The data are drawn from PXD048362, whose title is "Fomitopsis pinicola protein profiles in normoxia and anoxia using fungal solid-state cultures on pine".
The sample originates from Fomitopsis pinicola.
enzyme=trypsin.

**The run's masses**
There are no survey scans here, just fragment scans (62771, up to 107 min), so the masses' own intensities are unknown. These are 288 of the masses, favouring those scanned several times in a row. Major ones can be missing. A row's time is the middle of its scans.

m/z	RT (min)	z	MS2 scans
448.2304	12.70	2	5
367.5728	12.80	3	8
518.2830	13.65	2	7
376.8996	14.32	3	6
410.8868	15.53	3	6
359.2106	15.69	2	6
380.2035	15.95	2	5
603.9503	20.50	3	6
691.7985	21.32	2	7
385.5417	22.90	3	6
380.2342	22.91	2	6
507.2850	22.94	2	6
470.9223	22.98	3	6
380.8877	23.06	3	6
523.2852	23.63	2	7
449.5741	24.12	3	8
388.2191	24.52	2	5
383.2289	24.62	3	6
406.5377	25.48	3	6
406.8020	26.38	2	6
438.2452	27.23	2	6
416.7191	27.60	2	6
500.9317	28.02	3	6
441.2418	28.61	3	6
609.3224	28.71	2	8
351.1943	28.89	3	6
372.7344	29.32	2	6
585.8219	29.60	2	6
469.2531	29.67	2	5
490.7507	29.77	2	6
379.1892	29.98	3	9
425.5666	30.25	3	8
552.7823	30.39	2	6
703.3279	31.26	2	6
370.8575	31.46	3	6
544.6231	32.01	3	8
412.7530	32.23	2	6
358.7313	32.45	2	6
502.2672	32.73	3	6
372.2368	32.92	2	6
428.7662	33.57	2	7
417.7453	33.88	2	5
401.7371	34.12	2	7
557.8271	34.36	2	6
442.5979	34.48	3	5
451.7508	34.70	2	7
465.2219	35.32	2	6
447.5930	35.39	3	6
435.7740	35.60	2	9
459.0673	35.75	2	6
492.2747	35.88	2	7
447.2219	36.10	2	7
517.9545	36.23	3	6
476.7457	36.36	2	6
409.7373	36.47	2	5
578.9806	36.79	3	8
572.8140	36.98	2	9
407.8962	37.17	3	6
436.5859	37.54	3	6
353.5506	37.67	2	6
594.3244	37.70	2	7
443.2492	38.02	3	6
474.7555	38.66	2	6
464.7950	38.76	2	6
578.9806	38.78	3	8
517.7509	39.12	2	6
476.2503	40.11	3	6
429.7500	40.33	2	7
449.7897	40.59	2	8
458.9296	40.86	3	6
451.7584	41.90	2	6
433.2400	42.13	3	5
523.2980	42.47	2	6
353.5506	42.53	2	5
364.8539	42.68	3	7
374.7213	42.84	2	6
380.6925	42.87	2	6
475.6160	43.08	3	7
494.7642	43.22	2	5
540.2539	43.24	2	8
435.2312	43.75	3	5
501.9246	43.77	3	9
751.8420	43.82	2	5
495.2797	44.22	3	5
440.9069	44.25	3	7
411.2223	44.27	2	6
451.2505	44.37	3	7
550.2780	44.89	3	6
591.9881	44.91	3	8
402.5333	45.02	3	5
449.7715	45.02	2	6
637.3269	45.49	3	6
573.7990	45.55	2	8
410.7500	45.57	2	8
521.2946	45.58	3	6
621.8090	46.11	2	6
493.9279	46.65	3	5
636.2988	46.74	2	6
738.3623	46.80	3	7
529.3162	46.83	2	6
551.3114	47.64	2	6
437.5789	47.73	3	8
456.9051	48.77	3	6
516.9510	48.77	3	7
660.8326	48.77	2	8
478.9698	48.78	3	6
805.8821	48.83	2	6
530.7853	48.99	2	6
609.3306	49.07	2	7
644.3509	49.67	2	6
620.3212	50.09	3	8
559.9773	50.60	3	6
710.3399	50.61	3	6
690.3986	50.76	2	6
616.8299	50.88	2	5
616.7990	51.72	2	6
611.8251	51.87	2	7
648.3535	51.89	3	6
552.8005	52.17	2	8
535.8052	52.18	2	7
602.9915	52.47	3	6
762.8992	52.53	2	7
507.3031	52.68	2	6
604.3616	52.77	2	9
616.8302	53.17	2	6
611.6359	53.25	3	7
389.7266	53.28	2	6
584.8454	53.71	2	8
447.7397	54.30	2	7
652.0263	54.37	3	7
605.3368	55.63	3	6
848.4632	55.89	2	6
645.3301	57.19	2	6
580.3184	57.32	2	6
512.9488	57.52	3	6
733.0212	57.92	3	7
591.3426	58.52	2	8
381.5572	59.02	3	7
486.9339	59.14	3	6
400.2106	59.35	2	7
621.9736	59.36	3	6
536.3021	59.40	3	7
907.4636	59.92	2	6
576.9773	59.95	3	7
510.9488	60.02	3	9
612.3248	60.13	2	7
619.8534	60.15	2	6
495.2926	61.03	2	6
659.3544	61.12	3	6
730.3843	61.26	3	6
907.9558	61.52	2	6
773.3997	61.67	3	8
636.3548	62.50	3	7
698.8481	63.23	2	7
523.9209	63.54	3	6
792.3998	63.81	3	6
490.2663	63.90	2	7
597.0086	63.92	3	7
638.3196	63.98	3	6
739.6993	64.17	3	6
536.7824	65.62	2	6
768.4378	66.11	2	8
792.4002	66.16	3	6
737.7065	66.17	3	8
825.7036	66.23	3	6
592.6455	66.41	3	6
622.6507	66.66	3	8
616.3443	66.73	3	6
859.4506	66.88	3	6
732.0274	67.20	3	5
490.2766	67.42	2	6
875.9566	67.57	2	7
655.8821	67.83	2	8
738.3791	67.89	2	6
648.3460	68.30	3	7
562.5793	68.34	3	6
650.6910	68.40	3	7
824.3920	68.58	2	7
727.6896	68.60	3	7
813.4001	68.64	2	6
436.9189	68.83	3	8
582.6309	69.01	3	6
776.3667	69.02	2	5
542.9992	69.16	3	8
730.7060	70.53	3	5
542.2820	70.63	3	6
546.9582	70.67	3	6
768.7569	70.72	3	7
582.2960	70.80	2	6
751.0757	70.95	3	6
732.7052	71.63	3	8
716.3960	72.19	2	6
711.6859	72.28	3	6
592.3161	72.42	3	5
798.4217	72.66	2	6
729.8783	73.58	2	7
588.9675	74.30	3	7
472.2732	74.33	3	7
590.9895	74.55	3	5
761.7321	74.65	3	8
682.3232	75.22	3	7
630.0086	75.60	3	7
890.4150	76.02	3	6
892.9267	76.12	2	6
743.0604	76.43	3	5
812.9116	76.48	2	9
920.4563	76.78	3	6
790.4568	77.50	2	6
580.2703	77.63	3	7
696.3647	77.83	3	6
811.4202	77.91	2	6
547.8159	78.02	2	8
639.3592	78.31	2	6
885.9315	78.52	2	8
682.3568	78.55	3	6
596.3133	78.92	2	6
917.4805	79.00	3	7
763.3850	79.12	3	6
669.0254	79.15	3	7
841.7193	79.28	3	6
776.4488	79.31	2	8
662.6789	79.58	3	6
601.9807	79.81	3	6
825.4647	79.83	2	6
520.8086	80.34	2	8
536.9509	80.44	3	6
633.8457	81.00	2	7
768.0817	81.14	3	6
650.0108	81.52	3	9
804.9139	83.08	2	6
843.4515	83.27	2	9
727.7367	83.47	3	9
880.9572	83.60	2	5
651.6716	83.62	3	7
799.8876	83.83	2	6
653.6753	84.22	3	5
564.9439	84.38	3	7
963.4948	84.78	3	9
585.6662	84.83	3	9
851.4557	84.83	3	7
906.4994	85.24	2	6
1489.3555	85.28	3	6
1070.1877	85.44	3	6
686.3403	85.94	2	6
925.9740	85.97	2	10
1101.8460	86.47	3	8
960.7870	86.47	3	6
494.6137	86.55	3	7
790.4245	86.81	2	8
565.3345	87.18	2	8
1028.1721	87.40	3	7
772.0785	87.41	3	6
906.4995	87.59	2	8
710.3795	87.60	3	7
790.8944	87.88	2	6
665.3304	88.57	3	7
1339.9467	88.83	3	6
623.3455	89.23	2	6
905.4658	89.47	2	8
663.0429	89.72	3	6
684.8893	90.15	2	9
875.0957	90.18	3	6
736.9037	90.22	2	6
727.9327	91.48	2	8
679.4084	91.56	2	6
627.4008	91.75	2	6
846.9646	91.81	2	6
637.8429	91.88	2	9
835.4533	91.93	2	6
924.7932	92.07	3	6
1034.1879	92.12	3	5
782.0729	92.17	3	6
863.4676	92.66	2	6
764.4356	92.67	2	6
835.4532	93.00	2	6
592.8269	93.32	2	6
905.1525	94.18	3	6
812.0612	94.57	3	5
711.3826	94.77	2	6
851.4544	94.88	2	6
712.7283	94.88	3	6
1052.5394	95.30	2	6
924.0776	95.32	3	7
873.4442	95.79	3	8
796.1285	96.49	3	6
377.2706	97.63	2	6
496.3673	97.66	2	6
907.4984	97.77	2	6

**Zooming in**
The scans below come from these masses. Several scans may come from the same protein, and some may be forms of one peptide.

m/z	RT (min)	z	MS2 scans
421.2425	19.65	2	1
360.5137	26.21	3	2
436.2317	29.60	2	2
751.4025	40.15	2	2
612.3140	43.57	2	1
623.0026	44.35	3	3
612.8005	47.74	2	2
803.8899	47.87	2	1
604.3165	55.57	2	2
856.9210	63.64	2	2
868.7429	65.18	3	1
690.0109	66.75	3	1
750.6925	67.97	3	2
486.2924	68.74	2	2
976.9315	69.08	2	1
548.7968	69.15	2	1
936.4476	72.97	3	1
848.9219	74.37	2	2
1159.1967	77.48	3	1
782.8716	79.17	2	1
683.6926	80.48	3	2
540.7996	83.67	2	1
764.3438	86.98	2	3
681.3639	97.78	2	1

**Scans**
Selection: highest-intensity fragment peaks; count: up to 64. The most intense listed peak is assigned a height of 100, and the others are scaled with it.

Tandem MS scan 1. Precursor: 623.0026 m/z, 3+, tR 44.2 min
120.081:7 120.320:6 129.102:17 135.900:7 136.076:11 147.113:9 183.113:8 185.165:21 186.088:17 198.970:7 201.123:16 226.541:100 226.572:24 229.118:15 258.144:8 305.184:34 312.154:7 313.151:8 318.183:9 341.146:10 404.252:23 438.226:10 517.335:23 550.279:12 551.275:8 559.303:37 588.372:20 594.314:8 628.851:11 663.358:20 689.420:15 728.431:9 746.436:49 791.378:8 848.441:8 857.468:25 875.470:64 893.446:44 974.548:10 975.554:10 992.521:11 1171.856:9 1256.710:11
Peak labels:
* 147.113 = y1 +K
* 305.184 = y3 +GT
* 404.252 = y4 +V
* 517.335 = y5 +L
* 588.372 = y6 +A
* 689.420 = y7 +T
* 746.436 = y8 +G
* 875.470 = y9 +E
* 974.548 = y10 +V
* 186.088 = b2 +GQ
* 550.279 = b5 +VHQ
* 663.358 = b6 +L
* 893.446 = b8 +TE
* 992.521 = b9 +V
* 129.102 = y1-H2O
* 728.431 = y8-H2O
* 857.468 = y9-H2O
* 594.314 = y12-NH3++
* 438.226 = b8-H2O++
* 201.123 = internal-EV-CO
* 229.118 = internal-EV
* 258.144 = internal-VGT
* 975.554 = y10 iso1
Leading candidate: GQVHQLTEVEGTALVGTK
Match probability: 0.99
Other contenders: nothing close

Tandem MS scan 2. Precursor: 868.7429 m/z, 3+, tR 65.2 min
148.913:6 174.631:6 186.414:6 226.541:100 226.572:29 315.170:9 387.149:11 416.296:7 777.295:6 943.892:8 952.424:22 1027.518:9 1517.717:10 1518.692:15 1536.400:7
Peak labels:
* 416.296 = y3 +LRK
* 1027.518 = y8
* 1517.717 = y12
* 952.424 = y16++
* 315.170 = b4
* 943.892 = y16-NH3++
* 387.149 = internal-PSDS
Leading candidate: GTGVVTSVPSDSPDDYTTYMDLRK
Match probability: 0.60
Other contenders: nothing close

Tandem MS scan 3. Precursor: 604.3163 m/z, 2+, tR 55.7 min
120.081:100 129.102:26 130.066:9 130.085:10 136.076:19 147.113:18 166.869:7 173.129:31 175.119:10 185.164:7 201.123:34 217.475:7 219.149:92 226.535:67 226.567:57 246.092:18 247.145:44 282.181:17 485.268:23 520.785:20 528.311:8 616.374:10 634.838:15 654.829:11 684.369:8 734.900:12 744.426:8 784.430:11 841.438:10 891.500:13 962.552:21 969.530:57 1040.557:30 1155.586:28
Peak labels:
* 175.119 = y1 +R
* 616.374 = y6
* 744.426 = y7 +Q
* 891.500 = y8 +F
* 962.552 = y9 +A
* 246.092 = b2 +NM
* 120.081 = F immonium
Leading candidate: NMAFQGITAVR
Match probability: 0.99
Other contenders: nothing close

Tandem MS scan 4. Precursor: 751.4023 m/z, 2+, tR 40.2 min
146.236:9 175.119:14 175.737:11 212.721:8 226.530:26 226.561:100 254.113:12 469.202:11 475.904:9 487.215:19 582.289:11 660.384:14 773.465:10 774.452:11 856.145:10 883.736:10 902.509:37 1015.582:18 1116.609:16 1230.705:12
Peak labels:
* 175.119 = y1 +R
* 660.384 = y6
* 773.465 = y7 +L
* 902.509 = y8 +E
* 1015.582 = y9 +I
* 487.215 = b5
* 254.113 = b3-H2O
* 469.202 = b5-H2O
* 582.289 = b6-H2O
Leading candidate: (ac)-ASANTIELAQTGKR
Match probability: 0.90
Other contenders: nothing close

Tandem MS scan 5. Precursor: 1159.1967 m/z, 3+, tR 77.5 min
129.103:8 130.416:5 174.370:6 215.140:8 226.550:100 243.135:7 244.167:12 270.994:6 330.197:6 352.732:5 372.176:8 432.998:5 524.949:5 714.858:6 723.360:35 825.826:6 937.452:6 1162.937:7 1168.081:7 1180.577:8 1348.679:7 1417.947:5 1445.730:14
Peak labels:
* 244.167 = y2 +PK
* 937.452 = y9
* 1180.577 = y12 +GSV
* 1348.679 = y14 +PA
* 1445.730 = y15 +P
* 723.360 = y15++
* 243.135 = b2 +EI
* 372.176 = b3 +E
* 129.103 = y1-H2O
* 714.858 = y15-NH3++
* 215.140 = a2
Leading candidate: EIEMFGSDFSGFKPEAEEPPAGSVTETSSSTPK
Match probability: 0.60
Other contenders: nothing close

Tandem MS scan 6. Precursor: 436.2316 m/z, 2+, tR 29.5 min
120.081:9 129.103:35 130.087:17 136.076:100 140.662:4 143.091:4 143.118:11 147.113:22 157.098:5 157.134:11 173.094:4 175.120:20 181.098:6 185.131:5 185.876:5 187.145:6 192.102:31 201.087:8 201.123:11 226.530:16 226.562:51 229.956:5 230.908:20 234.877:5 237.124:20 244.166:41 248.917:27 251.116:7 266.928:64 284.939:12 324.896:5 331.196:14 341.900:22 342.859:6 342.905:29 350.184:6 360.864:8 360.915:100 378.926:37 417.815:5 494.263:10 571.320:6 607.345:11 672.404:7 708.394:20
Peak labels:
* 147.113 = y1 +K
* 244.166 = y2 +P
* 331.196 = y3 +S
* 494.263 = y4 +Y
* 607.345 = y5 +I
* 708.394 = y6 +T
* 129.103 = y1-H2O
* 130.087 = y1-NH3
* 237.124 = a2
* 136.076 = Y immonium
Leading candidate: YTIYSPK
Match probability: 0.99
Other contenders: nothing close

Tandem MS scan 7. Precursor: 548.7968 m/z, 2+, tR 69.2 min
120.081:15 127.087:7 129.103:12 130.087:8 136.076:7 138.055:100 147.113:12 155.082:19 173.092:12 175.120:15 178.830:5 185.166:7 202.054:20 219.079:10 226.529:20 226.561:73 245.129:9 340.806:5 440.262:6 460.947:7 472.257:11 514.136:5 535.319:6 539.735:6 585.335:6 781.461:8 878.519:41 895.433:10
Peak labels:
* 147.113 = y1 +K
* 535.319 = y4 +QLF
* 781.461 = y6 +FV
* 878.519 = y7 +P
* 219.079 = b2 +AM(ox)
* 129.103 = y1-H2O
* 130.087 = y1-NH3
* 155.082 = b2-CH4SO
* 472.257 = internal-PFVQ
* 120.081 = F immonium
Leading candidate: AM(ox)PFVQLFK
Match probability: 0.90
Other contenders: nothing close

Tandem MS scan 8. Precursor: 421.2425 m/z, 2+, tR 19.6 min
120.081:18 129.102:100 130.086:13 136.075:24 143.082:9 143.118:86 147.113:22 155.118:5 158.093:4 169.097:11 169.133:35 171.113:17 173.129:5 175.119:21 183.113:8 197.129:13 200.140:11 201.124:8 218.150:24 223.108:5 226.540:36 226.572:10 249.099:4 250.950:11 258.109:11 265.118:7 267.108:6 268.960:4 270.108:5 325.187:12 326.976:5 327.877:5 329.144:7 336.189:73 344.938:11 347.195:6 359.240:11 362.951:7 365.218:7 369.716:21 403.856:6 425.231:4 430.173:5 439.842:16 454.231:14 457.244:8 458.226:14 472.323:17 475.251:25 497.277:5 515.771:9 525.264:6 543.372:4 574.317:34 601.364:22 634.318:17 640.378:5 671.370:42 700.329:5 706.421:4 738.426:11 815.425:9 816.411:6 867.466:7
Peak labels:
* 147.113 = y1 +K
* 218.150 = y2 +A
* 347.195 = y3 +E
* 475.251 = y4 +Q
* 574.317 = y5 +V
* 671.370 = y6 +P
* 336.189 = y6++
* 171.113 = b2 +GL
* 129.102 = y1-H2O
* 130.086 = y1-NH3
* 200.140 = y2-H2O
* 201.124 = y2-NH3
* 457.244 = y4-H2O
* 458.226 = y4-NH3
* 143.118 = a2
* 325.187 = internal-PVQ
* 329.144 = internal-QEA
* 454.231 = internal-PVQE
* 525.264 = internal-PVQEA
Leading candidate: GLPVQEAK
Match probability: 0.99
Other contenders: nothing close
Probably mixed in: TKYEHELALR (3+), giving y1 175.119, y3 359.240, y4 472.323, y5 601.364, y6 738.426, y7 867.466

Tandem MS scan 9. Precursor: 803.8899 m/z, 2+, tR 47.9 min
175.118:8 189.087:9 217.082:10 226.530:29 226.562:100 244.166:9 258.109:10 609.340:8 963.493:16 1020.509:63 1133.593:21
Peak labels:
* 175.118 = y1 +R
* 609.340 = y5
* 963.493 = y8 +PQE
* 1020.509 = y9 +G
* 1133.593 = y10 +L
* 217.082 = b2 +SE
* 189.087 = a2
* 258.109 = internal-QE
Leading candidate: SEGEALGPQEYTGIR
Match probability: 0.90
Other contenders: nothing close

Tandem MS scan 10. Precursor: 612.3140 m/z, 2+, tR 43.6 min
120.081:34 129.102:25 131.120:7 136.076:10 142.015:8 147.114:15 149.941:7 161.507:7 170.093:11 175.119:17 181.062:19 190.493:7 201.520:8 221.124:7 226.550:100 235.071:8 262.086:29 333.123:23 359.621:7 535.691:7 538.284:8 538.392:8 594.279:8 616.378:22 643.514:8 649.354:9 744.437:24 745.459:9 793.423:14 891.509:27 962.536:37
Relative to scan 3, this peptide measures about 16.00 Da heavier. The peaks in common include that scan's y1, y6, y7, y8 and y9. Shifted by that mass: that scan's b2 to 262.086.
Peak labels:
* 175.119 = y1 +R
* 616.378 = y6
* 744.437 = y7 +Q
* 891.509 = y8 +F
* 962.536 = y9 +A
* 262.086 = b2 +NM(ox)
* 333.123 = b3 +A
* 120.081 = F immonium
Leading candidate: NM(ox)AFQGITAVR
Match probability: 0.99
Other contenders: nothing close

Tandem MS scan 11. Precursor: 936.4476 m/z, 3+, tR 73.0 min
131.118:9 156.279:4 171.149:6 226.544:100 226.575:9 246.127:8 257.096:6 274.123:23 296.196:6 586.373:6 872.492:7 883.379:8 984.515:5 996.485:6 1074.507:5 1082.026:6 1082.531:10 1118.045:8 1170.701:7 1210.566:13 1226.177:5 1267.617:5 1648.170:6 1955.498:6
Peak labels:
* 586.373 = y5
* 872.492 = y8 +TAN
* 1082.026 = y20++
* 1210.566 = y23++ +ADA
* 274.123 = b2 +LC(cam)
* 246.127 = a2
* 1082.531 = y20++ iso1
Leading candidate: LC(cam)LADAGDGIEDANFDEKTANANILR at M+1
Match probability: 0.55
Other contenders: nothing close

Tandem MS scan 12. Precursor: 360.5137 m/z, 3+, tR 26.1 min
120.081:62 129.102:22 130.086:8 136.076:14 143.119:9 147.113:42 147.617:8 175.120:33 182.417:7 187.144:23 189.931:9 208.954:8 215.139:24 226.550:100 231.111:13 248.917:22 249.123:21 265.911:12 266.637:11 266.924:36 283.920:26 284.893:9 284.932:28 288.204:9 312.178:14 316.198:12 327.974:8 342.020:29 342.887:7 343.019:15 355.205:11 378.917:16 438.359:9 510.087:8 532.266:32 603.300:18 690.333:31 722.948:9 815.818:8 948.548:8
Peak labels:
* 175.120 = y1 +R
* 312.178 = y2 +H
* 532.266 = y4 +GY
* 266.637 = y4++
* 603.300 = y5 +A
* 690.333 = y6 +S
* 215.139 = a2
* 120.081 = F immonium
* 136.076 = Y immonium
Leading candidate: IEFSAGYHR
Match probability: 0.99
Other contenders: nothing close

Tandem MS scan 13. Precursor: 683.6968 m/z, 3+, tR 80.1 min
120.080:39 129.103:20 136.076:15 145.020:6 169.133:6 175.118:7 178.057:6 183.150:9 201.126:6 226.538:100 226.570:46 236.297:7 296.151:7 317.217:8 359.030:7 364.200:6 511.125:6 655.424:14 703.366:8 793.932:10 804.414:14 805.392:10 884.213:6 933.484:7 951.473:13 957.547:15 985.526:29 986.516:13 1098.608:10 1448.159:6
Peak labels:
* 317.217 = y3 +VAK
* 703.366 = y7
* 804.414 = y8 +T
* 951.473 = y9 +F
* 985.526 = b9
* 1098.608 = b10 +I
* 129.103 = y1-H2O
* 201.126 = y2-NH3
* 120.080 = F immonium
Leading candidate: KTLDLVDAEIFTADEAVAK
Match probability: 0.90
Other contenders: nothing close

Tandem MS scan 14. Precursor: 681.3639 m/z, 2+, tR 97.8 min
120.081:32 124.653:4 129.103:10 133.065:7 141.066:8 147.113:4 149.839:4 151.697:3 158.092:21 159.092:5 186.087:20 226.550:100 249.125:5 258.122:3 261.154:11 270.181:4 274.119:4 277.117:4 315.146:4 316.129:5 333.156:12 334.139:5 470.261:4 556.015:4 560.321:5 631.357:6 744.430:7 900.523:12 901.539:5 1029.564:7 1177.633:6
Peak labels:
* 147.113 = y1 +K
* 261.154 = y2 +N
* 560.321 = y4 +WL
* 631.357 = y5 +A
* 744.430 = y6 +L
* 900.523 = y8 +GV
* 1029.564 = y9 +E
* 186.087 = b2 +NA
* 333.156 = b3 +F
* 129.103 = y1-H2O
* 315.146 = b3-H2O
* 316.129 = b3-NH3
* 158.092 = a2
* 258.122 = internal-AW
* 270.181 = internal-GVL
* 277.117 = internal-FE
* 334.139 = internal-FEG
* 120.081 = F immonium
* 159.092 = W immonium
Leading candidate: NAFEGVLAWLNK
Match probability: 0.99
Other contenders: nothing close

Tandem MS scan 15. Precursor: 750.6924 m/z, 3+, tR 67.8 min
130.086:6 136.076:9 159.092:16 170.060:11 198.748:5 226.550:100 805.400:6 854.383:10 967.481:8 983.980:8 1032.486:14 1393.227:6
Peak labels:
* 854.383 = y7
* 967.481 = y8 +L
* 983.980 = y17++
* 1032.486 = y18++ +P
* 136.076 = Y immonium
* 159.092 = W immonium
Leading candidate: WPESRPTDQSVLDAAQYMR
Match probability: 0.60
Other contenders: nothing close

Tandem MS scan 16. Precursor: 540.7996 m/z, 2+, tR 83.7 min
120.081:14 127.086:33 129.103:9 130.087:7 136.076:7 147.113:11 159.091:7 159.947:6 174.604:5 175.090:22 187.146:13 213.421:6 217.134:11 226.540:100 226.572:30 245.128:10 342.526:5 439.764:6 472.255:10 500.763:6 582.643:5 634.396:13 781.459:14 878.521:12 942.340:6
Compared with scan 7, this peptide measures about 15.99 Da lighter. The peaks in common include that scan's y1, y6 and y7.
Peak labels:
* 147.113 = y1 +K
* 634.396 = y5
* 781.459 = y6 +F
* 878.521 = y7 +P
* 439.764 = y7++
* 129.103 = y1-H2O
* 130.087 = y1-NH3
* 175.090 = a2
* 472.255 = internal-PFVQ
* 120.081 = F immonium
Leading candidate: AMPFVQLFK
Match probability: 0.95
Other contenders: nothing close

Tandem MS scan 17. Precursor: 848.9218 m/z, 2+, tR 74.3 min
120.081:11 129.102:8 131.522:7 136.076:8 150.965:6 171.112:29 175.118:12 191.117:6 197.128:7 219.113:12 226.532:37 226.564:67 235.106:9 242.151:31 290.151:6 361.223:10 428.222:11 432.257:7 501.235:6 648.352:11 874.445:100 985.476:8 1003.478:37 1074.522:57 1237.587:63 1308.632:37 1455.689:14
Peak labels:
* 175.118 = y1 +R
* 361.223 = y3 +VS
* 648.352 = y6 +GMV
* 874.445 = y8 +PE
* 1003.478 = y9 +E
* 1074.522 = y10 +A
* 1237.587 = y11 +Y
* 1308.632 = y12 +A
* 1455.689 = y13 +F
* 171.112 = b2 +GL
* 242.151 = b3 +A
* 985.476 = y9-H2O
* 191.117 = internal-AF-CO
* 219.113 = internal-AF
* 235.106 = internal-AY
* 290.151 = internal-AFA
* 120.081 = F immonium
* 136.076 = Y immonium
Leading candidate: GLAFAYAEPEGMVVSR
Match probability: 0.99
Other contenders: nothing close

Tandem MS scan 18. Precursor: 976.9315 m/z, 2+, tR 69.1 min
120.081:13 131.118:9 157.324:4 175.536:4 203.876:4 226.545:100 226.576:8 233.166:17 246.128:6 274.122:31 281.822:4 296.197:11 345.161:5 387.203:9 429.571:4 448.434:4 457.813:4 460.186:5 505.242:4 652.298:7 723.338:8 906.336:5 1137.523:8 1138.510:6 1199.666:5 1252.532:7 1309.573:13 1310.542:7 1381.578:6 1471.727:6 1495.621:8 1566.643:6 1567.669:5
Peak labels:
* 652.298 = y5
* 723.338 = y6 +A
* 1137.523 = y10
* 1252.532 = y11 +D
* 1309.573 = y12 +G
* 1495.621 = y14 +DA
* 1566.643 = y15 +A
* 274.122 = b2 +LC(cam)
* 387.203 = b3 +L
* 246.128 = a2
* 345.161 = internal-C(cam)LA
* 460.186 = internal-C(cam)LAD
* 120.081 = F immonium
Leading candidate: LC(cam)LADAGDGIEDANFDEK
Match probability: 0.90
Other contenders: nothing close

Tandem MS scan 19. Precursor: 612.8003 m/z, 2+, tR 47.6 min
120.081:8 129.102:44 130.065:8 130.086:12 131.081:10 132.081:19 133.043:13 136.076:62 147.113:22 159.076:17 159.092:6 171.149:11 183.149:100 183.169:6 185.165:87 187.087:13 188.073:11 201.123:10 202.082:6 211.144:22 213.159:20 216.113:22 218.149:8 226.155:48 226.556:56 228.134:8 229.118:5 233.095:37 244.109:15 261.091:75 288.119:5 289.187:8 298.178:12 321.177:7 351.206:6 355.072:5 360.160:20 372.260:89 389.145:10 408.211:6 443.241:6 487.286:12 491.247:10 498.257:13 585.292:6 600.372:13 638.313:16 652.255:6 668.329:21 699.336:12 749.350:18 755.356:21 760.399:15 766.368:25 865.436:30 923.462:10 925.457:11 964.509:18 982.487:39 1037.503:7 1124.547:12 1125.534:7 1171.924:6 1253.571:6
Peak labels:
* 147.113 = y1 +K
* 218.149 = y2 +A
* 289.187 = y3 +A
* 491.247 = y5 +SD
* 638.313 = y6 +F
* 766.368 = y7 +Q
* 865.436 = y8 +V
* 964.509 = y9 +V
* 261.091 = b2 +ME
* 360.160 = b3 +V
* 129.102 = y1-H2O
* 130.086 = y1-NH3
* 201.123 = y2-NH3
* 749.350 = y7-NH3
* 233.095 = a2
* 120.081 = F immonium
Leading candidate: MEVVQFSDAAK
Match probability: 0.99
Other contenders: nothing close
Probably mixed in: GWGGLSPYSSSK (2+), giving b2 244.109, y3 321.177, y4 408.211, y6 668.329, y7 755.356, y9 925.457, y10 982.487

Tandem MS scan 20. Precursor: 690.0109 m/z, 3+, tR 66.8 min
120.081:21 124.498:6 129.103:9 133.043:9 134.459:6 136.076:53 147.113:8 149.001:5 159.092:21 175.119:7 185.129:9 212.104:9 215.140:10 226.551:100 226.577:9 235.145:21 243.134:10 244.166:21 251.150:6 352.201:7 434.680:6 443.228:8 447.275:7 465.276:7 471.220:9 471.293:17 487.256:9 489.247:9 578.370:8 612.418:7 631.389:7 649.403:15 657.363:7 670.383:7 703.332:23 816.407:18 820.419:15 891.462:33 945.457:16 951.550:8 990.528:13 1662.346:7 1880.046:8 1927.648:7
Peak labels:
* 147.113 = y1 +K
* 244.166 = y2 +P
* 487.256 = y4 +DQ
* 703.332 = y6 +TD
* 816.407 = y7 +I
* 945.457 = y8 +E
* 251.150 = b2 +LH
* 352.201 = b3 +T
* 465.276 = b4 +L
* 578.370 = b5 +I
* 649.403 = b6 +A
* 129.103 = y1-H2O
* 447.275 = b4-H2O
* 631.389 = b6-H2O
* 489.247 = b8-H2O++
* 133.043 = C(cam) immonium
* 159.092 = W immonium
Leading candidate: LHTLIAWC(cam)QEITDDQPK
Match probability: 0.99
Other contenders: nothing close

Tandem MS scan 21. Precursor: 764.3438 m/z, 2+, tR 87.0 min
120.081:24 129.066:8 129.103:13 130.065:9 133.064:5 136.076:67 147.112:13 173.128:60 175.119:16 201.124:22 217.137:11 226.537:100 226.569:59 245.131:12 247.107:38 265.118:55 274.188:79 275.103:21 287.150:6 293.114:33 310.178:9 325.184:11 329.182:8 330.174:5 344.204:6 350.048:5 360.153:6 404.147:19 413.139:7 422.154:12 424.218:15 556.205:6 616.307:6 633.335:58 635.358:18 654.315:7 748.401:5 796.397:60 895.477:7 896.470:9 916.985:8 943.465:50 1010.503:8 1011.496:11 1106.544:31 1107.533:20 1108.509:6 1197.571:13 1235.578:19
Peak labels:
* 175.119 = y1 +R
* 274.188 = y2 +V
* 633.335 = y5 +PFD
* 796.397 = y6 +Y
* 943.465 = y7 +F
* 1106.544 = y8 +Y
* 1235.578 = y9 +E
* 293.114 = b2 +EY
* 422.154 = b3 +E
* 616.307 = y5-NH3
* 275.103 = b2-H2O
* 404.147 = b3-H2O
* 265.118 = a2
* 360.153 = internal-PFD
* 120.081 = F immonium
* 136.076 = Y immonium
Leading candidate: EYEYFYPFDVR
Match probability: 0.99
Other contenders: nothing close

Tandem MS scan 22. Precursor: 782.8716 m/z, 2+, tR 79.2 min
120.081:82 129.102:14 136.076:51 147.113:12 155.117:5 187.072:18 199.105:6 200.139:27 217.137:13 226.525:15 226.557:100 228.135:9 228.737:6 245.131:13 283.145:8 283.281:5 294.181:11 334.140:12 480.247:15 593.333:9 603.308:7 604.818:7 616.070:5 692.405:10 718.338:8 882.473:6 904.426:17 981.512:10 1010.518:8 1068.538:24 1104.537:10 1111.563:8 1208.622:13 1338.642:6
Peak labels:
* 147.113 = y1 +K
* 294.181 = y2 +F
* 480.247 = y4 +GE
* 593.333 = y5 +I
* 692.405 = y6 +V
* 981.512 = y9 +GTM
* 1068.538 = y10 +S
* 718.338 = y13++ +GFY
* 187.072 = b2 +EG
* 334.140 = b3 +F
* 129.102 = y1-H2O
* 120.081 = F immonium
* 136.076 = Y immonium
Leading candidate: EGFYSGTMVIGEFK
Match probability: 0.99
Other contenders: nothing close

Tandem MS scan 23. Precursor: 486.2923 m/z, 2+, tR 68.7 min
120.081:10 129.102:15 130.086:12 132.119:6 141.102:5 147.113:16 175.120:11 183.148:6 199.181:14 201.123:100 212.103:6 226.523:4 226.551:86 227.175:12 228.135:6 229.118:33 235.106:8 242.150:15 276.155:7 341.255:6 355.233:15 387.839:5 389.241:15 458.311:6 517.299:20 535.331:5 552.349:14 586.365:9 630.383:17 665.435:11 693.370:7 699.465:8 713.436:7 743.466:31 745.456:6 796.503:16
Peak labels:
* 147.113 = y1 +K
* 276.155 = y2 +E
* 389.241 = y3 +L
* 517.299 = y4 +Q
* 630.383 = y5 +I
* 743.466 = y6 +L
* 229.118 = b2 +DL
* 129.102 = y1-H2O
* 130.086 = y1-NH3
* 201.123 = a2
* 199.181 = internal-LL-CO
* 227.175 = internal-LL
* 242.150 = internal-IQ
* 355.233 = internal-LIQ
Leading candidate: DLLIQLEK
Match probability: 0.99
Other contenders: nothing close

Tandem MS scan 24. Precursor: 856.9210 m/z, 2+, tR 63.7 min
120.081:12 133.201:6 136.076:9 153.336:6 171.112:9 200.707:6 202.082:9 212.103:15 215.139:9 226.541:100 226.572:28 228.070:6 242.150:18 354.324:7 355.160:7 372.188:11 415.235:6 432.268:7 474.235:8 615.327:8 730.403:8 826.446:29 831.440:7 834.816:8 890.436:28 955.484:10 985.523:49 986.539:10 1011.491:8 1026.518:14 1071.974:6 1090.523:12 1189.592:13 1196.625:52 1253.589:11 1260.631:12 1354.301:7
Compared with scan 17, this peptide measures about 16.00 Da heavier. Shared peaks include that scan's b2 and b3. Shifted by that mass: scan 17's y8 to 890.436, y10 to 1090.523, y11 to 1253.589.
Peak labels:
* 890.436 = y8
* 1090.523 = y10 +AE
* 1253.589 = y11 +Y
* 171.112 = b2 +GL
* 242.150 = b3 +A
* 826.446 = y8-CH4SO
* 955.484 = y9-CH4SO
* 1026.518 = y10-CH4SO
* 1189.592 = y11-CH4SO
* 1260.631 = y12-CH4SO
* 120.081 = F immonium
* 136.076 = Y immonium
Leading candidate: GLAFAYAEPEGM(ox)VVSR
Match probability: 0.90
Other contenders: nothing close

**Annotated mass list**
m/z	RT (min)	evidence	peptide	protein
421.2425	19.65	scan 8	GLPVQEAK	leucine--tRNA ligase (S8EYC5)
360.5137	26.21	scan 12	IEFSAGYHR	leucine--tRNA ligase (S8EYC5)
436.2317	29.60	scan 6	YTIYSPK	leucine--tRNA ligase (S8EYC5)
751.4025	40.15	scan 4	(ac)-ASANTIELAQTGKR	leucine--tRNA ligase (S8EYC5)
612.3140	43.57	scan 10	NM(ox)AFQGITAVR	leucine--tRNA ligase (S8EYC5)
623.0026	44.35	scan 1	GQVHQLTEVEGTALVGTK	leucine--tRNA ligase (S8EYC5)
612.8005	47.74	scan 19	MEVVQFSDAAK	leucine--tRNA ligase (S8EYC5)
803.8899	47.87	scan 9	SEGEALGPQEYTGIR	leucine--tRNA ligase (S8EYC5)
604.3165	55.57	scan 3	NMAFQGITAVR	leucine--tRNA ligase (S8EYC5)
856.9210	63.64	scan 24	GLAFAYAEPEGM(ox)VVSR	leucine--tRNA ligase (S8EYC5)
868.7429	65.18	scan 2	GTGVVTSVPSDSPDDYTTYMDLRK (uncertain)	leucine--tRNA ligase (S8EYC5), if the peptide is right
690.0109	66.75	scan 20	LHTLIAWC(cam)QEITDDQPK	leucine--tRNA ligase (S8EYC5)
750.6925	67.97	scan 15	WPESRPTDQSVLDAAQYMR (uncertain)	leucine--tRNA ligase (S8EYC5), if the peptide is right
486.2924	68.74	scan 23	DLLIQLEK	leucine--tRNA ligase (S8EYC5)
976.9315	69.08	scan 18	LC(cam)LADAGDGIEDANFDEK	leucine--tRNA ligase (S8EYC5)
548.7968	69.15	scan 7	AM(ox)PFVQLFK	leucine--tRNA ligase (S8EYC5)
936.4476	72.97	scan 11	LC(cam)LADAGDGIEDANFDEKTANANILR at M+1 (uncertain)	leucine--tRNA ligase (S8EYC5), if the peptide is right
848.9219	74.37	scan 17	GLAFAYAEPEGMVVSR	leucine--tRNA ligase (S8EYC5)
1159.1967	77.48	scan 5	EIEMFGSDFSGFKPEAEEPPAGSVTETSSSTPK (uncertain)	leucine--tRNA ligase (S8EYC5), if the peptide is right
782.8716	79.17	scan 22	EGFYSGTMVIGEFK	leucine--tRNA ligase (S8EYC5)
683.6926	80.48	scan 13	KTLDLVDAEIFTADEAVAK	leucine--tRNA ligase (S8EYC5)
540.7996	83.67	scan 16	AMPFVQLFK	leucine--tRNA ligase (S8EYC5)
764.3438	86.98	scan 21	EYEYFYPFDVR	leucine--tRNA ligase (S8EYC5)
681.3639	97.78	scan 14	NAFEGVLAWLNK	leucine--tRNA ligase (S8EYC5)

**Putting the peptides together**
- Scans 1, 3, 4, 6, 7, 8, 9, 10, 12, 13, 14, 16, 17, 18, 19, 20, 21, 22, 23 and 24: 17 peptides of leucine--tRNA ligase (FOMPIDRAFT_1054942, S8EYC5, Fomitopsis schrenkii). These scans cover residues 2-23, 84-92, 253-259, 270-295, 353-381, 486-507, 518-533, 575-586, 676-686, 754-771, 780-796, 1002-1010 and 1043-1061 of its 1083 residues. Scans 2, 5, 11 and 15 may belong here too.